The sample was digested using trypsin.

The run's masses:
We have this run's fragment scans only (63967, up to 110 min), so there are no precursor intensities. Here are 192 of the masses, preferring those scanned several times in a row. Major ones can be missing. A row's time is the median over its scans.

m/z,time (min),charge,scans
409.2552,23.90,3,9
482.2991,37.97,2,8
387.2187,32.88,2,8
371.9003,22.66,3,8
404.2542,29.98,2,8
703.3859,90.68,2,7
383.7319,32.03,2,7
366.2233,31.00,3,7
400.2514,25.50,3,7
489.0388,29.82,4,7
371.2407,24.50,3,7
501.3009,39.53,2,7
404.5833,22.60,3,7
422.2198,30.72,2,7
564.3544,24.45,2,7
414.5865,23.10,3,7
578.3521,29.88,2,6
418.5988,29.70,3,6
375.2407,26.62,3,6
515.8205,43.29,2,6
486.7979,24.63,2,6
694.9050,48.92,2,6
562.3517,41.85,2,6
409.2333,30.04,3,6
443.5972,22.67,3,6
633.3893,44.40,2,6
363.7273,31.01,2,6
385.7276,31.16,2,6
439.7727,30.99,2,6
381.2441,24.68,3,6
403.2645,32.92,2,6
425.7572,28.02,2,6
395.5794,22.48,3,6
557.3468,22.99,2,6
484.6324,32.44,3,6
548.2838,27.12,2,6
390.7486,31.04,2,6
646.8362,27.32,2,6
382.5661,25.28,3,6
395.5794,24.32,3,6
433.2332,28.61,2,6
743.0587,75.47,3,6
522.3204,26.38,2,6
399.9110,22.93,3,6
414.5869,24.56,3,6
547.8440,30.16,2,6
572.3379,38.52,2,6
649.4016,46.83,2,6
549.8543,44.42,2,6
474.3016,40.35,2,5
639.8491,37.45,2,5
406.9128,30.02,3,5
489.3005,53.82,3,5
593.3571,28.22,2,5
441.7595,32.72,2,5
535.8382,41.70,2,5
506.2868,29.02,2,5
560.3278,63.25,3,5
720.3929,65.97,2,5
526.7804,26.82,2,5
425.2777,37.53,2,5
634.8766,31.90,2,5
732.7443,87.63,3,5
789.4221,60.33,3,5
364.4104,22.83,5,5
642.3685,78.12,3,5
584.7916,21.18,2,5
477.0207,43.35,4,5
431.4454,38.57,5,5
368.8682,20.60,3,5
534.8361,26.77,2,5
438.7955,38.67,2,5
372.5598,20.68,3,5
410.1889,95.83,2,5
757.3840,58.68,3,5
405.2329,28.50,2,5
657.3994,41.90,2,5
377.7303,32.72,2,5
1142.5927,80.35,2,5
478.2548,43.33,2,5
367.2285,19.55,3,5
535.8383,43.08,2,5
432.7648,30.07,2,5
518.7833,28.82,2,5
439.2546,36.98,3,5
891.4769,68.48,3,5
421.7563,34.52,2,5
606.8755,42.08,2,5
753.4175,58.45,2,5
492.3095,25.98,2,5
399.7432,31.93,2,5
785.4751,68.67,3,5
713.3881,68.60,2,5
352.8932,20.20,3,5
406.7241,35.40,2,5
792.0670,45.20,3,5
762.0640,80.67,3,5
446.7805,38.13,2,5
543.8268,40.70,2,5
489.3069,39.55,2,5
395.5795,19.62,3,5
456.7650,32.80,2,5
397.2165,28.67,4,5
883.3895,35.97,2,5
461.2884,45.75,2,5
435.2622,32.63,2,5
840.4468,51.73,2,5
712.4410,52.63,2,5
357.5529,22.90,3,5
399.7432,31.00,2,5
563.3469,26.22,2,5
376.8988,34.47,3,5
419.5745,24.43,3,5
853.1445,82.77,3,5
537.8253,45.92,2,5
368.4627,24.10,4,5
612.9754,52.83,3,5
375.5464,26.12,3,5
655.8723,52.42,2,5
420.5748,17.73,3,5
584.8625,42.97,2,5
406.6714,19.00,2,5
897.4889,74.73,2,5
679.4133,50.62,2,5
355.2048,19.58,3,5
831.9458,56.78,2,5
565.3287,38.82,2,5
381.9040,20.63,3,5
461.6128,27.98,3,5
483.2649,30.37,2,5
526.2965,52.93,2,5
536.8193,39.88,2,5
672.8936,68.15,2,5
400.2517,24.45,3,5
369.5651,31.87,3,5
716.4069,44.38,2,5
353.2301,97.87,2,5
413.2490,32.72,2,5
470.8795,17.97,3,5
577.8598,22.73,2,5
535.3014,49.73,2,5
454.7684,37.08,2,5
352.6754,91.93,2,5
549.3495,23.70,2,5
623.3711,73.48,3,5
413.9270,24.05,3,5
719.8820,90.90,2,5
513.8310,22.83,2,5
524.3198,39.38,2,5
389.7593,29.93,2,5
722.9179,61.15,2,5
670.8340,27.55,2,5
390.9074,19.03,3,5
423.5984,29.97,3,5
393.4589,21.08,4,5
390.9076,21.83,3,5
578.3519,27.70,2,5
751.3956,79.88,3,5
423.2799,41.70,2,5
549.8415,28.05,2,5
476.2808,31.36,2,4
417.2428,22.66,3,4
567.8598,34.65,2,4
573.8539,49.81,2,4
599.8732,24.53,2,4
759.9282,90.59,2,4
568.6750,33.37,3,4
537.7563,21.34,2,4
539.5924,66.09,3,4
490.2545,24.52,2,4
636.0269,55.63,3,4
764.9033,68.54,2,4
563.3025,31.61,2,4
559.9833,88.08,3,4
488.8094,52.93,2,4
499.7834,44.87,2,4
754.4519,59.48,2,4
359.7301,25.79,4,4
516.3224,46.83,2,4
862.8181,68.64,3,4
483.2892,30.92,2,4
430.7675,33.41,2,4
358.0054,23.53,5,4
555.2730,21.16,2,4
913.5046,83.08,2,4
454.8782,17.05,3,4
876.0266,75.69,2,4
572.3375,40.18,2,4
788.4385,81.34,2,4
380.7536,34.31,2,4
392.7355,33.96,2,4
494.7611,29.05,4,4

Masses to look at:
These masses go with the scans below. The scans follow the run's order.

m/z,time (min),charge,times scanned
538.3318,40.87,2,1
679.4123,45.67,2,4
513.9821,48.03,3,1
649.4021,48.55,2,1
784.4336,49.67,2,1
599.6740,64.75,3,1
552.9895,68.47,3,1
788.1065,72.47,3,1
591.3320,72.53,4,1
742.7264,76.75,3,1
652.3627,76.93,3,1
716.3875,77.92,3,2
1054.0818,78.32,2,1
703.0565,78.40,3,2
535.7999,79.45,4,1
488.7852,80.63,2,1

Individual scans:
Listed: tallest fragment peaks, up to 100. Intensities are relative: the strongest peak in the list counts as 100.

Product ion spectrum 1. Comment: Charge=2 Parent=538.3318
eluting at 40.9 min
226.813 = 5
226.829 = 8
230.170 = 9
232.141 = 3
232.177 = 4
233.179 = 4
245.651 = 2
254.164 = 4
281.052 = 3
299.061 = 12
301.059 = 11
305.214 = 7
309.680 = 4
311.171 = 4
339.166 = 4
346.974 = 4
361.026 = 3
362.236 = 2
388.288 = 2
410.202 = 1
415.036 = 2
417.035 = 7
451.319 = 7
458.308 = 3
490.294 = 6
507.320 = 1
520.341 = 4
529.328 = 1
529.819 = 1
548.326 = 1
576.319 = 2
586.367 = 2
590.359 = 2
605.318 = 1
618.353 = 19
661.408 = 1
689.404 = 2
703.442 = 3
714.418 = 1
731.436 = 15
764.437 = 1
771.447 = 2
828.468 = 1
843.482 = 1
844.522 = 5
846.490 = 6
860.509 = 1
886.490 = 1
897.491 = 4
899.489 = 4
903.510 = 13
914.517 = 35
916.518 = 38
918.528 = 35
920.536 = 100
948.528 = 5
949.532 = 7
Proposed sequence: [TMTpro]-GQQLIGR (75%)
Labelled peaks:
y2	232.141
tag ion	305.214
b1	362.236
y4	458.308
b2	490.294
prec-H2O 2+	529.328
prec-NH3 2+	529.819
y5	586.367
a3	590.359
b3	618.353
a4	703.442
b4	731.436
b5	844.522

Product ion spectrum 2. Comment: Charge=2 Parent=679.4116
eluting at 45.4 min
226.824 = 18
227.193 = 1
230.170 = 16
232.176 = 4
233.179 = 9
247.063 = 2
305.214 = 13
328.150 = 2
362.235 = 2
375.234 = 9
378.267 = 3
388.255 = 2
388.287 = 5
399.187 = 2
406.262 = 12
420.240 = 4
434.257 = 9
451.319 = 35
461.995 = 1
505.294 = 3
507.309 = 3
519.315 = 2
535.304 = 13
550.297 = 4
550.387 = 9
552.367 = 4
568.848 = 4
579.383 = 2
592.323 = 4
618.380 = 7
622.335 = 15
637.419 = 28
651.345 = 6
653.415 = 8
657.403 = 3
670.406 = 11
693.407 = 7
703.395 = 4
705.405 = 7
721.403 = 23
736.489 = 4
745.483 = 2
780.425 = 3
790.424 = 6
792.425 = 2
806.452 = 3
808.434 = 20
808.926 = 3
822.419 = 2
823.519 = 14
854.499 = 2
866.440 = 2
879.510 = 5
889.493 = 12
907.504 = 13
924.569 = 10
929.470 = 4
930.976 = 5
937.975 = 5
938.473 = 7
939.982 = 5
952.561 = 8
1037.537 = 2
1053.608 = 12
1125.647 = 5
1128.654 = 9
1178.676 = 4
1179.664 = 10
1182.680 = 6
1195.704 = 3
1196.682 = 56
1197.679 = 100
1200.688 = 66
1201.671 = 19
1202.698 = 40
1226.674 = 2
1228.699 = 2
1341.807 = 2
Proposed sequence: [TMTpro]-TESVSVK[TMTpro] (95%)
Labelled peaks:
tag ion	305.214
a1	378.267
b1	406.262
y1	451.319
a2	507.309
b2	535.304
y2	550.387
b3	622.335
y3	637.419
prec-H2O 2+	670.406
a4	693.407
b4-H2O	703.395
b4	721.403
y4	736.489
b5-H2O	790.424
b5	808.434
y5	823.519
a6	879.510
b6-H2O	889.493
b6	907.504
y6	952.561

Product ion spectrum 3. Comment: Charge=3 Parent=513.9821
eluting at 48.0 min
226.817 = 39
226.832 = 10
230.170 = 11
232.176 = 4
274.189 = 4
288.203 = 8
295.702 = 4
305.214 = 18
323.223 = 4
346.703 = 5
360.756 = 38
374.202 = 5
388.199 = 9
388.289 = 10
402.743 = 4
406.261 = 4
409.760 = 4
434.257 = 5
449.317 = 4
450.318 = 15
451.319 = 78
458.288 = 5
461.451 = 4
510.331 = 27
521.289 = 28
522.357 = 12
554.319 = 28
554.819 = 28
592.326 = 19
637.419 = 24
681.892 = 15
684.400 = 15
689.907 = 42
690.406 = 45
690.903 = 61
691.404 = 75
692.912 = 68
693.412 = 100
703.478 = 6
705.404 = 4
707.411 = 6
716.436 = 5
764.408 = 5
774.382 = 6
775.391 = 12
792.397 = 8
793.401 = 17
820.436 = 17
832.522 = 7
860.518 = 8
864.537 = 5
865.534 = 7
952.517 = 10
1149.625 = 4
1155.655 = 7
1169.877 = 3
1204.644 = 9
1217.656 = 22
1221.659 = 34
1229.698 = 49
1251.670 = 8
Proposed sequence: [TMTpro]-TDAVELRK[TMTpro] (98%)
Labelled peaks:
y2-NH3 2+	295.702
tag ion	305.214
y3 2+	360.756
b1	406.261
y1	451.319
y6 2+	510.331
b2	521.289
b3	592.326
y3-NH3	703.478
b5	820.436
y4-NH3	832.522

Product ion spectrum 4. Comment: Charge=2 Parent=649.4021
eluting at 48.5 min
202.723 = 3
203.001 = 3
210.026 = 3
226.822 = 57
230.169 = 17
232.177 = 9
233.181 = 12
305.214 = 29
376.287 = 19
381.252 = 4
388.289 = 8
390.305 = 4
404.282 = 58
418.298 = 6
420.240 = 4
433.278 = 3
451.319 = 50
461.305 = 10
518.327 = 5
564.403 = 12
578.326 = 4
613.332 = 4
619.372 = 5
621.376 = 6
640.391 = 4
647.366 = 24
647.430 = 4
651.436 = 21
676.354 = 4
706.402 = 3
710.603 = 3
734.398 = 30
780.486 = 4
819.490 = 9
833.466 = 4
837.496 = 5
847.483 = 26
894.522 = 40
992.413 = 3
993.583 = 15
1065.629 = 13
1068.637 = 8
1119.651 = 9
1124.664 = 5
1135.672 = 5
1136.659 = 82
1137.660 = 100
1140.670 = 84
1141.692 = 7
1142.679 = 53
Proposed sequence: [TMTpro]-VGGESIK[TMTpro] (99%)
Labelled peaks:
tag ion	305.214
a1	376.287
b1	404.282
y1	451.319
b2	461.305
b3	518.327
y2	564.403
a4	619.372
prec-H2O 2+	640.391
b4	647.366
y3	651.436
a5	706.402
b5	734.398
y4	780.486
y5-H2O	819.490
y5	837.496
b6	847.483
y6	894.522

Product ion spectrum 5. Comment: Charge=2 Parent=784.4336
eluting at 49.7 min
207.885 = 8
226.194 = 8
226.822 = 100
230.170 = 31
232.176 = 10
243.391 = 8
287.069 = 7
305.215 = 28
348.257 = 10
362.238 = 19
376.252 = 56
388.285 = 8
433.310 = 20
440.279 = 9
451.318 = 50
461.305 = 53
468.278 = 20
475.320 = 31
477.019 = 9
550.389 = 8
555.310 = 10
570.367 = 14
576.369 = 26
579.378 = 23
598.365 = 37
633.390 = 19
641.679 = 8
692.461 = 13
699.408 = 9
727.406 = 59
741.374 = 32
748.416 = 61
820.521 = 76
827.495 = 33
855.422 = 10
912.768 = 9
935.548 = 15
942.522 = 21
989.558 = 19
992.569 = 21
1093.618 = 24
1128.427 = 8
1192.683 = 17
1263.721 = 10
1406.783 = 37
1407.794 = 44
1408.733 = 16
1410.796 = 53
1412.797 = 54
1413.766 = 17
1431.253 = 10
Proposed sequence: [TMTpro]-YSAN[Deamidated]NYVK[TMTpro] (90%)
Labelled peaks:
tag ion	305.215
y1-H2O	433.310
a1	440.279
y1	451.318
b1	468.278
y2	550.389
b2	555.310
b4	741.374
y4	827.495
b5	855.422
y5	942.522

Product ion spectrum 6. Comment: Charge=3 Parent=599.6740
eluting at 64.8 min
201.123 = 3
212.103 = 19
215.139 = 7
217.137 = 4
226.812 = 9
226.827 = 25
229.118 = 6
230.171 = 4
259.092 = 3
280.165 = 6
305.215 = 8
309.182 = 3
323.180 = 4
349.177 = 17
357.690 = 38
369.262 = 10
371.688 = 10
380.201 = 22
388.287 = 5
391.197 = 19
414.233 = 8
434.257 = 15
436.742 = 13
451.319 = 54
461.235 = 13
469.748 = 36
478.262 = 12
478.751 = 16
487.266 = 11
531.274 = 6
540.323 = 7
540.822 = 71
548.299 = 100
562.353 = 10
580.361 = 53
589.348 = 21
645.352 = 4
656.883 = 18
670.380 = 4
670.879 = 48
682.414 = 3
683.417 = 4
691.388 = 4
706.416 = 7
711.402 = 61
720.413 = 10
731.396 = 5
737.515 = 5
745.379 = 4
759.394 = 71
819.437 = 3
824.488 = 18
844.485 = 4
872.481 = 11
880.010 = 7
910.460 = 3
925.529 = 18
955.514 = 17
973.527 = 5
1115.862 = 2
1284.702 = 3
Proposed sequence: [TMTpro]-ENPNITLMEK[TMTpro] (99%)
Labelled peaks:
int NP	212.103
int IT	215.139
tag ion	305.215
b1	434.257
y1	451.319
b2-NH3	531.274
b2	548.299
y2-H2O	562.353
y2	580.361
b3	645.352
y3	711.402
a4	731.396
b4	759.394
y4	824.488
a5	844.485
b5	872.481
y5	925.529
b6-H2O	955.514
b6	973.527

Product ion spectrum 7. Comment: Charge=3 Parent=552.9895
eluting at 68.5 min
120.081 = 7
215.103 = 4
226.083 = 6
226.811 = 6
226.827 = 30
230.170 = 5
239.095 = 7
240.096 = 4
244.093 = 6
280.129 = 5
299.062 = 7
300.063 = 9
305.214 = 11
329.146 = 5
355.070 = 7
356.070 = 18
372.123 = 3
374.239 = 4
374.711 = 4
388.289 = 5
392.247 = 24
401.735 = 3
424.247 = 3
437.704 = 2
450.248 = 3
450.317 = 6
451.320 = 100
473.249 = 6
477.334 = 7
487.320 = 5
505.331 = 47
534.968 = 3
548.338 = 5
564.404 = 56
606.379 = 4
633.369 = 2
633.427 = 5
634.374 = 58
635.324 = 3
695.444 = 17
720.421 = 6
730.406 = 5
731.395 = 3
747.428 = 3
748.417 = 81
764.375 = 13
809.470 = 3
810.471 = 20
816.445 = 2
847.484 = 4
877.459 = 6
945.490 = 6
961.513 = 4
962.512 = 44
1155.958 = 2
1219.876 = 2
Proposed sequence: [TMTpro]-SIENVDMLK[TMTpro] (99%)
Labelled peaks:
int VD	215.103
int EN-H2O	226.083
int EN	244.093
tag ion	305.214
int NVD	329.146
b1	392.247
y1	451.320
a2	477.334
b2-H2O	487.320
b2	505.331
y2	564.404
a3	606.379
b3	634.374
y3	695.444
a4	720.421
b4-H2O	730.406
b4-NH3	731.395
b4	748.417
y4	810.471
b5	847.484
b6-NH3	945.490
b6	962.512

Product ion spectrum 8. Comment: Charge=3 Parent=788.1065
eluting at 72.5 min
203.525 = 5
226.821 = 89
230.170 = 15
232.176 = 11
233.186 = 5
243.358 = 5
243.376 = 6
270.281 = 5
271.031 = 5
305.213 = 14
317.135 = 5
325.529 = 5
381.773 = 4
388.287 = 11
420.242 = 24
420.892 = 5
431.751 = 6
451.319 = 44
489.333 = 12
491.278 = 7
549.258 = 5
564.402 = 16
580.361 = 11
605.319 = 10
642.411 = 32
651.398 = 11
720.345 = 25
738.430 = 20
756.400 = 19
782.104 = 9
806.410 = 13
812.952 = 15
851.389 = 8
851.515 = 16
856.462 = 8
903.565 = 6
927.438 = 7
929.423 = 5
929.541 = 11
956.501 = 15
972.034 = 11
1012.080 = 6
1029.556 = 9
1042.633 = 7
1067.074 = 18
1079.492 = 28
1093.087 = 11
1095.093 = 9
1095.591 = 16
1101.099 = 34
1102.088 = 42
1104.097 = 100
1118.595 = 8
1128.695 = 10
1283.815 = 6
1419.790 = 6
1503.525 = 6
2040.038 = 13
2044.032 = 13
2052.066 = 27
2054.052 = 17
Proposed sequence: [TMTpro]-DANDMLDK[TMTpro]LSAEK[TMTpro] (99%)
Labelled peaks:
tag ion	305.213
b1	420.242
y1	451.319
b2	491.278
y2	580.361
b3	605.319
y6 2+	642.411
y3	651.398
b4	720.345
y4	738.430
b8 2+	756.400
prec-H2O 3+	782.104
b9 2+	812.952
b5	851.389
y5	851.515
b10 2+	856.462
b12 2+	956.501
y12 2+	972.034
b7	1079.492
y6	1283.815

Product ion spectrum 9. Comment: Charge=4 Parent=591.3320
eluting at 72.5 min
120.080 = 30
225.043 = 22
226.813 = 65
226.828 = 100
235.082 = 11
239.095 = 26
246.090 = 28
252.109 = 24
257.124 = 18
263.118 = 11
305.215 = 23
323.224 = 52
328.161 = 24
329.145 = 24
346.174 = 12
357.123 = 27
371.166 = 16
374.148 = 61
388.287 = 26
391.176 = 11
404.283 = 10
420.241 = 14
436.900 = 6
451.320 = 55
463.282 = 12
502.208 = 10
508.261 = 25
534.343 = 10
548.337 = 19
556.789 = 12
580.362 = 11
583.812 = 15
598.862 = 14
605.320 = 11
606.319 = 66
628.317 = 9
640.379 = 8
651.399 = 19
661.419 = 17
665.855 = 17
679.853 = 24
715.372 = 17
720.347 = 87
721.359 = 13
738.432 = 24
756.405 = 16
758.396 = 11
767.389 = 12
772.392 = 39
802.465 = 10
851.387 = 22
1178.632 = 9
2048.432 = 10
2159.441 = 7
Same neutral mass as scan 8, at another charge and at about the same time. Recurring here: that scan's b3, b4, b5, b8 2+, y1, y2, y3 and y4.
Proposed sequence: [TMTpro]-DANDMLDK[TMTpro]LSAEK[TMTpro] (99%)
Labelled peaks:
tag ion	305.215
b1	420.241
y1	451.320
a2	463.282
y2	580.362
b3	605.320
y3	651.399
int LDK[TMTpro]	661.419
b4	720.347
y4	738.432
b8 2+	756.405
b5	851.387

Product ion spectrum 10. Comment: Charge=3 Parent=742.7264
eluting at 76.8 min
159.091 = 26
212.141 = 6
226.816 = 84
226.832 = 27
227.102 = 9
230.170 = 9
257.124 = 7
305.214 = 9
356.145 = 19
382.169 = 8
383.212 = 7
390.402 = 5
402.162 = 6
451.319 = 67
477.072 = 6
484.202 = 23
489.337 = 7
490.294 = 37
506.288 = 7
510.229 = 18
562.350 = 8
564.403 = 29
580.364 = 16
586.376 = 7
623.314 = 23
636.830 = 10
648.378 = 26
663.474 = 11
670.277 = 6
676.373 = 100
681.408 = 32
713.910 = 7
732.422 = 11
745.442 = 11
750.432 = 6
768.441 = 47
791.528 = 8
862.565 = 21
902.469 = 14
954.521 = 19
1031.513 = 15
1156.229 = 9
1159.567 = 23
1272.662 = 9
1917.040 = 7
Proposed sequence: [TMTpro]-GQWPEEQLWSTEK[TMTpro] (99%)
Labelled peaks:
W immonium	159.091
int PE	227.102
tag ion	305.214
int PEE	356.145
y1	451.319
int PEEQ	484.202
b2	490.294
y2-H2O	562.350
y2	580.364
a3	648.378
b3	676.373
y3	681.408
y4-H2O	750.432
y4	768.441
b5	902.469
y5	954.521
b6	1031.513
b7	1159.567
b8	1272.662

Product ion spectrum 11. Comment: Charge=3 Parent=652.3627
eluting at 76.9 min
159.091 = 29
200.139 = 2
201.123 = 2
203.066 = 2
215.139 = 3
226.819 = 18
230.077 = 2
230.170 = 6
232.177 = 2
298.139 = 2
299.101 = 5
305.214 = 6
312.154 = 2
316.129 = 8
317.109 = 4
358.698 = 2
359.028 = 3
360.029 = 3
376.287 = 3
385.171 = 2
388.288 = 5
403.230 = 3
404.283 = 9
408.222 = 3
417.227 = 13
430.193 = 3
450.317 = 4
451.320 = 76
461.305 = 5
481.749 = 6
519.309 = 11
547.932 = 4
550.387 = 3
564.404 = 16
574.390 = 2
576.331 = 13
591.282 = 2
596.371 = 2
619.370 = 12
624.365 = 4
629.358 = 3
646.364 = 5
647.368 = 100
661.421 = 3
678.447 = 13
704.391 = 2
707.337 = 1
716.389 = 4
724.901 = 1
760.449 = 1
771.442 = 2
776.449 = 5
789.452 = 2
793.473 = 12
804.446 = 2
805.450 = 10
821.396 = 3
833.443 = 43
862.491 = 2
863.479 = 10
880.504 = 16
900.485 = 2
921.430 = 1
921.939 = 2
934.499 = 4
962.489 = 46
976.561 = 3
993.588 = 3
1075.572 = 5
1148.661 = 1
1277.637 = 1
Proposed sequence: [TMTpro]-VDGAWELSDNLK[TMTpro] (99%)
Labelled peaks:
W immonium	159.091
int LS	201.123
int SD	203.066
int DN	230.077
tag ion	305.214
int WE	316.129
int SDN	317.109
a1	376.287
b1	404.283
int LSDN	430.193
y1	451.320
b2	519.309
y2	564.404
b3	576.331
a4	619.370
b4-H2O	629.358
prec-H2O 3+	646.364
b4	647.368
y3-NH3	661.421
y3	678.447
y4-NH3	776.449
y4	793.473
a5	805.450
b5	833.443
y5-H2O	862.491
y5-NH3	863.479
y5	880.504
a6	934.499
b6	962.489
y6-NH3	976.561
y6	993.588
b7	1075.572
b9	1277.637

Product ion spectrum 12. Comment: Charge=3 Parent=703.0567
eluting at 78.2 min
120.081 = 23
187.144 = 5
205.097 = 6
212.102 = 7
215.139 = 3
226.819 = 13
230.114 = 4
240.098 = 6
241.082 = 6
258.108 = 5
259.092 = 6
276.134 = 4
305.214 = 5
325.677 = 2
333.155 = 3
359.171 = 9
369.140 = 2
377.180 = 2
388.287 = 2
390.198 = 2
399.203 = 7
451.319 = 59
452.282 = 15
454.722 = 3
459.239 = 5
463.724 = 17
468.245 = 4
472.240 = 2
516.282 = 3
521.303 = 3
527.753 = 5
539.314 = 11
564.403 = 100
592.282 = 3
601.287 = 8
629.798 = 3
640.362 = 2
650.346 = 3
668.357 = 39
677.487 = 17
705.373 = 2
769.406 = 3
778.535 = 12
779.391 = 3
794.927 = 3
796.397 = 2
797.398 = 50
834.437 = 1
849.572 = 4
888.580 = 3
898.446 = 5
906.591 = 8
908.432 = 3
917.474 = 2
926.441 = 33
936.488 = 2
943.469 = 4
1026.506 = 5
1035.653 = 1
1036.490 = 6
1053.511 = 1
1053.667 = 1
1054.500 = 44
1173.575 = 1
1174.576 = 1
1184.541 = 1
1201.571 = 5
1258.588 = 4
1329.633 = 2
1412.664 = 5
Proposed sequence: [TMTpro]-FSEEEQFGATIIK[TMTpro] (99%)
Labelled peaks:
F immonium	120.081
int TI-CO	187.144
int FG	205.097
int GAT-H2O	212.102
int TI	215.139
int GAT	230.114
int EQ-H2O	240.098
int EE-H2O	241.082
int EQ	258.108
int EE	259.092
int QF	276.134
tag ion	305.214
int QFG	333.155
int FGAT	377.180
y1	451.319
b1	452.282
b2-H2O	521.303
b2	539.314
y2	564.403
a3	640.362
b3-H2O	650.346
b3	668.357
y3	677.487
a4	769.406
y4	778.535
b4-H2O	779.391
b4	797.398
y5	849.572
y6-H2O	888.580
a5	898.446
y6	906.591
b5-H2O	908.432
b5	926.441
a6	1026.506
y7-H2O	1035.653
b6-H2O	1036.490
y7	1053.667
b6	1054.500
a7	1173.575
a7 13C	1174.576
b7-NH3	1184.541
b7	1201.571
b8	1258.588
b9	1329.633
b10-H2O	1412.664

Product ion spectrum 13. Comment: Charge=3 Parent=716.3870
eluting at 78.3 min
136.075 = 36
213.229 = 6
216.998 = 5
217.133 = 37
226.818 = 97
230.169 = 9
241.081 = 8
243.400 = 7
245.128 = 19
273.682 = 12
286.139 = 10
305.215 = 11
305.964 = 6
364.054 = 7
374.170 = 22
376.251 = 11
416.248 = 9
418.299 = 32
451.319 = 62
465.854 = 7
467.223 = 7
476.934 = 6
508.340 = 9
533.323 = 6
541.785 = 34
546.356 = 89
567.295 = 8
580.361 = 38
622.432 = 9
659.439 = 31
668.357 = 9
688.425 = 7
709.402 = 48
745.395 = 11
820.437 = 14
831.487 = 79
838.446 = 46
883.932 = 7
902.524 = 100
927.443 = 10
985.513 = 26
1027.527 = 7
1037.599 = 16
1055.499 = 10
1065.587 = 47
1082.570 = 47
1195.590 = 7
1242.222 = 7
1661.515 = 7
Proposed sequence: [TMTpro]-IQIGN[Deamidated]AYPFEEEK[TMTpro] (98%)
Labelled peaks:
Y immonium	136.075
int PF-CO	217.133
int PF	245.128
int IGN[Deamidated]	286.139
tag ion	305.215
int PFE	374.170
b1	418.299
y1	451.319
y6 2+	541.785
b2	546.356
y2	580.361
b3	659.439
y3	709.402
y4-H2O	820.437
b5	831.487
y4	838.446
b6	902.524
y5	985.513
a7	1037.599
b7	1065.587
y6	1082.570

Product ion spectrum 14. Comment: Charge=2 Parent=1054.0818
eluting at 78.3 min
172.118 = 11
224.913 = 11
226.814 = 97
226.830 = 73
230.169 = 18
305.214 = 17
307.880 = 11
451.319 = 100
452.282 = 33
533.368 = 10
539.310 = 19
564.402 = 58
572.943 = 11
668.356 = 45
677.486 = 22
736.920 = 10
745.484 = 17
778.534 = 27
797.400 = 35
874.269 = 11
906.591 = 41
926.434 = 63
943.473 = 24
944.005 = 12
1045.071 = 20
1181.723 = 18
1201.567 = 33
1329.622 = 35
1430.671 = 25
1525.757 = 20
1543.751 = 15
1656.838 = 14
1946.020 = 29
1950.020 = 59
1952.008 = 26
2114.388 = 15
Same neutral mass as scan 12, in a different charge state and at about the same time. Recurring here: scan 12's b5, b7, b9, y1, y2, y3, y4 and y6.
Proposed sequence: [TMTpro]-FSEEEQFGATIIK[TMTpro] (99%)
Labelled peaks:
tag ion	305.214
y1	451.319
b1	452.282
b2	539.310
y2	564.402
b3	668.356
y3	677.486
y4	778.534
b4	797.400
y6	906.591
b5	926.434
prec-H2O 2+	1045.071
y8	1181.723
b7	1201.567
b9	1329.622
b10	1430.671
b11-H2O	1525.757
b11	1543.751
b12	1656.838

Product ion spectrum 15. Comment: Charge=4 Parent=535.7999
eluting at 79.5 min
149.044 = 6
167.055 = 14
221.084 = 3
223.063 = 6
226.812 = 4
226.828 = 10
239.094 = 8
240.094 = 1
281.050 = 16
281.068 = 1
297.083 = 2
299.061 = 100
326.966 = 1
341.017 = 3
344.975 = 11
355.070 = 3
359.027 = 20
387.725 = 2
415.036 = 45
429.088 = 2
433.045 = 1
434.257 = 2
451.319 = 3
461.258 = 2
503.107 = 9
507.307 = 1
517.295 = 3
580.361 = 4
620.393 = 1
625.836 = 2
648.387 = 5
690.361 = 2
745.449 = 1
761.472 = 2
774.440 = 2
Proposed sequence: [TMTpro]-ETLLESELFGHEK[TMTpro] (90%)
Labelled peaks:
y4 2+	387.725
b1	434.257
y1	451.319
y5 2+	461.258
a2	507.307
b2-H2O	517.295
y2	580.361
a3	620.393
y8 2+	625.836
b3	648.387
y9 2+	690.361
b4	761.472
y4	774.440

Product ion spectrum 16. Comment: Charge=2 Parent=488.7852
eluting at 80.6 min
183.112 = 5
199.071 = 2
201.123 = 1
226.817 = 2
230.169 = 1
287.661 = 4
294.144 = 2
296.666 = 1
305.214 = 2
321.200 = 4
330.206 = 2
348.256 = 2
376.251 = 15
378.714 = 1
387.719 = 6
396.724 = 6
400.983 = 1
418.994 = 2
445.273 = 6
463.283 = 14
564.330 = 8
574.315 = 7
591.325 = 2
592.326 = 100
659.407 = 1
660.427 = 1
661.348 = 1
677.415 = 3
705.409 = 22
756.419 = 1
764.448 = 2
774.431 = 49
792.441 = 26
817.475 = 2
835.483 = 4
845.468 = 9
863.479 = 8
Proposed sequence: no reliable match

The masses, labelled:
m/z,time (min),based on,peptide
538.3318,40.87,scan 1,[TMTpro]-GQQLIGR (uncertain)
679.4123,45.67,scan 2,[TMTpro]-TESVSVK[TMTpro]
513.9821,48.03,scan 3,[TMTpro]-TDAVELRK[TMTpro]
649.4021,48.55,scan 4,[TMTpro]-VGGESIK[TMTpro]
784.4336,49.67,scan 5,[TMTpro]-YSAN[Deamidated]NYVK[TMTpro]
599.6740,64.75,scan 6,[TMTpro]-ENPNITLMEK[TMTpro]
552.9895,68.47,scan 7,[TMTpro]-SIENVDMLK[TMTpro]
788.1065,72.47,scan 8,[TMTpro]-DANDMLDK[TMTpro]LSAEK[TMTpro]
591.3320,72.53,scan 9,[TMTpro]-DANDMLDK[TMTpro]LSAEK[TMTpro]
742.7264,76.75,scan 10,[TMTpro]-GQWPEEQLWSTEK[TMTpro]
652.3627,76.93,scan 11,[TMTpro]-VDGAWELSDNLK[TMTpro]
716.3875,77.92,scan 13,[TMTpro]-IQIGN[Deamidated]AYPFEEEK[TMTpro]
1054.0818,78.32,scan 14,[TMTpro]-FSEEEQFGATIIK[TMTpro]
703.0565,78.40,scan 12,[TMTpro]-FSEEEQFGATIIK[TMTpro]
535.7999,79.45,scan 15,[TMTpro]-ETLLESELFGHEK[TMTpro]
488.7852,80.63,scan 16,unlabelled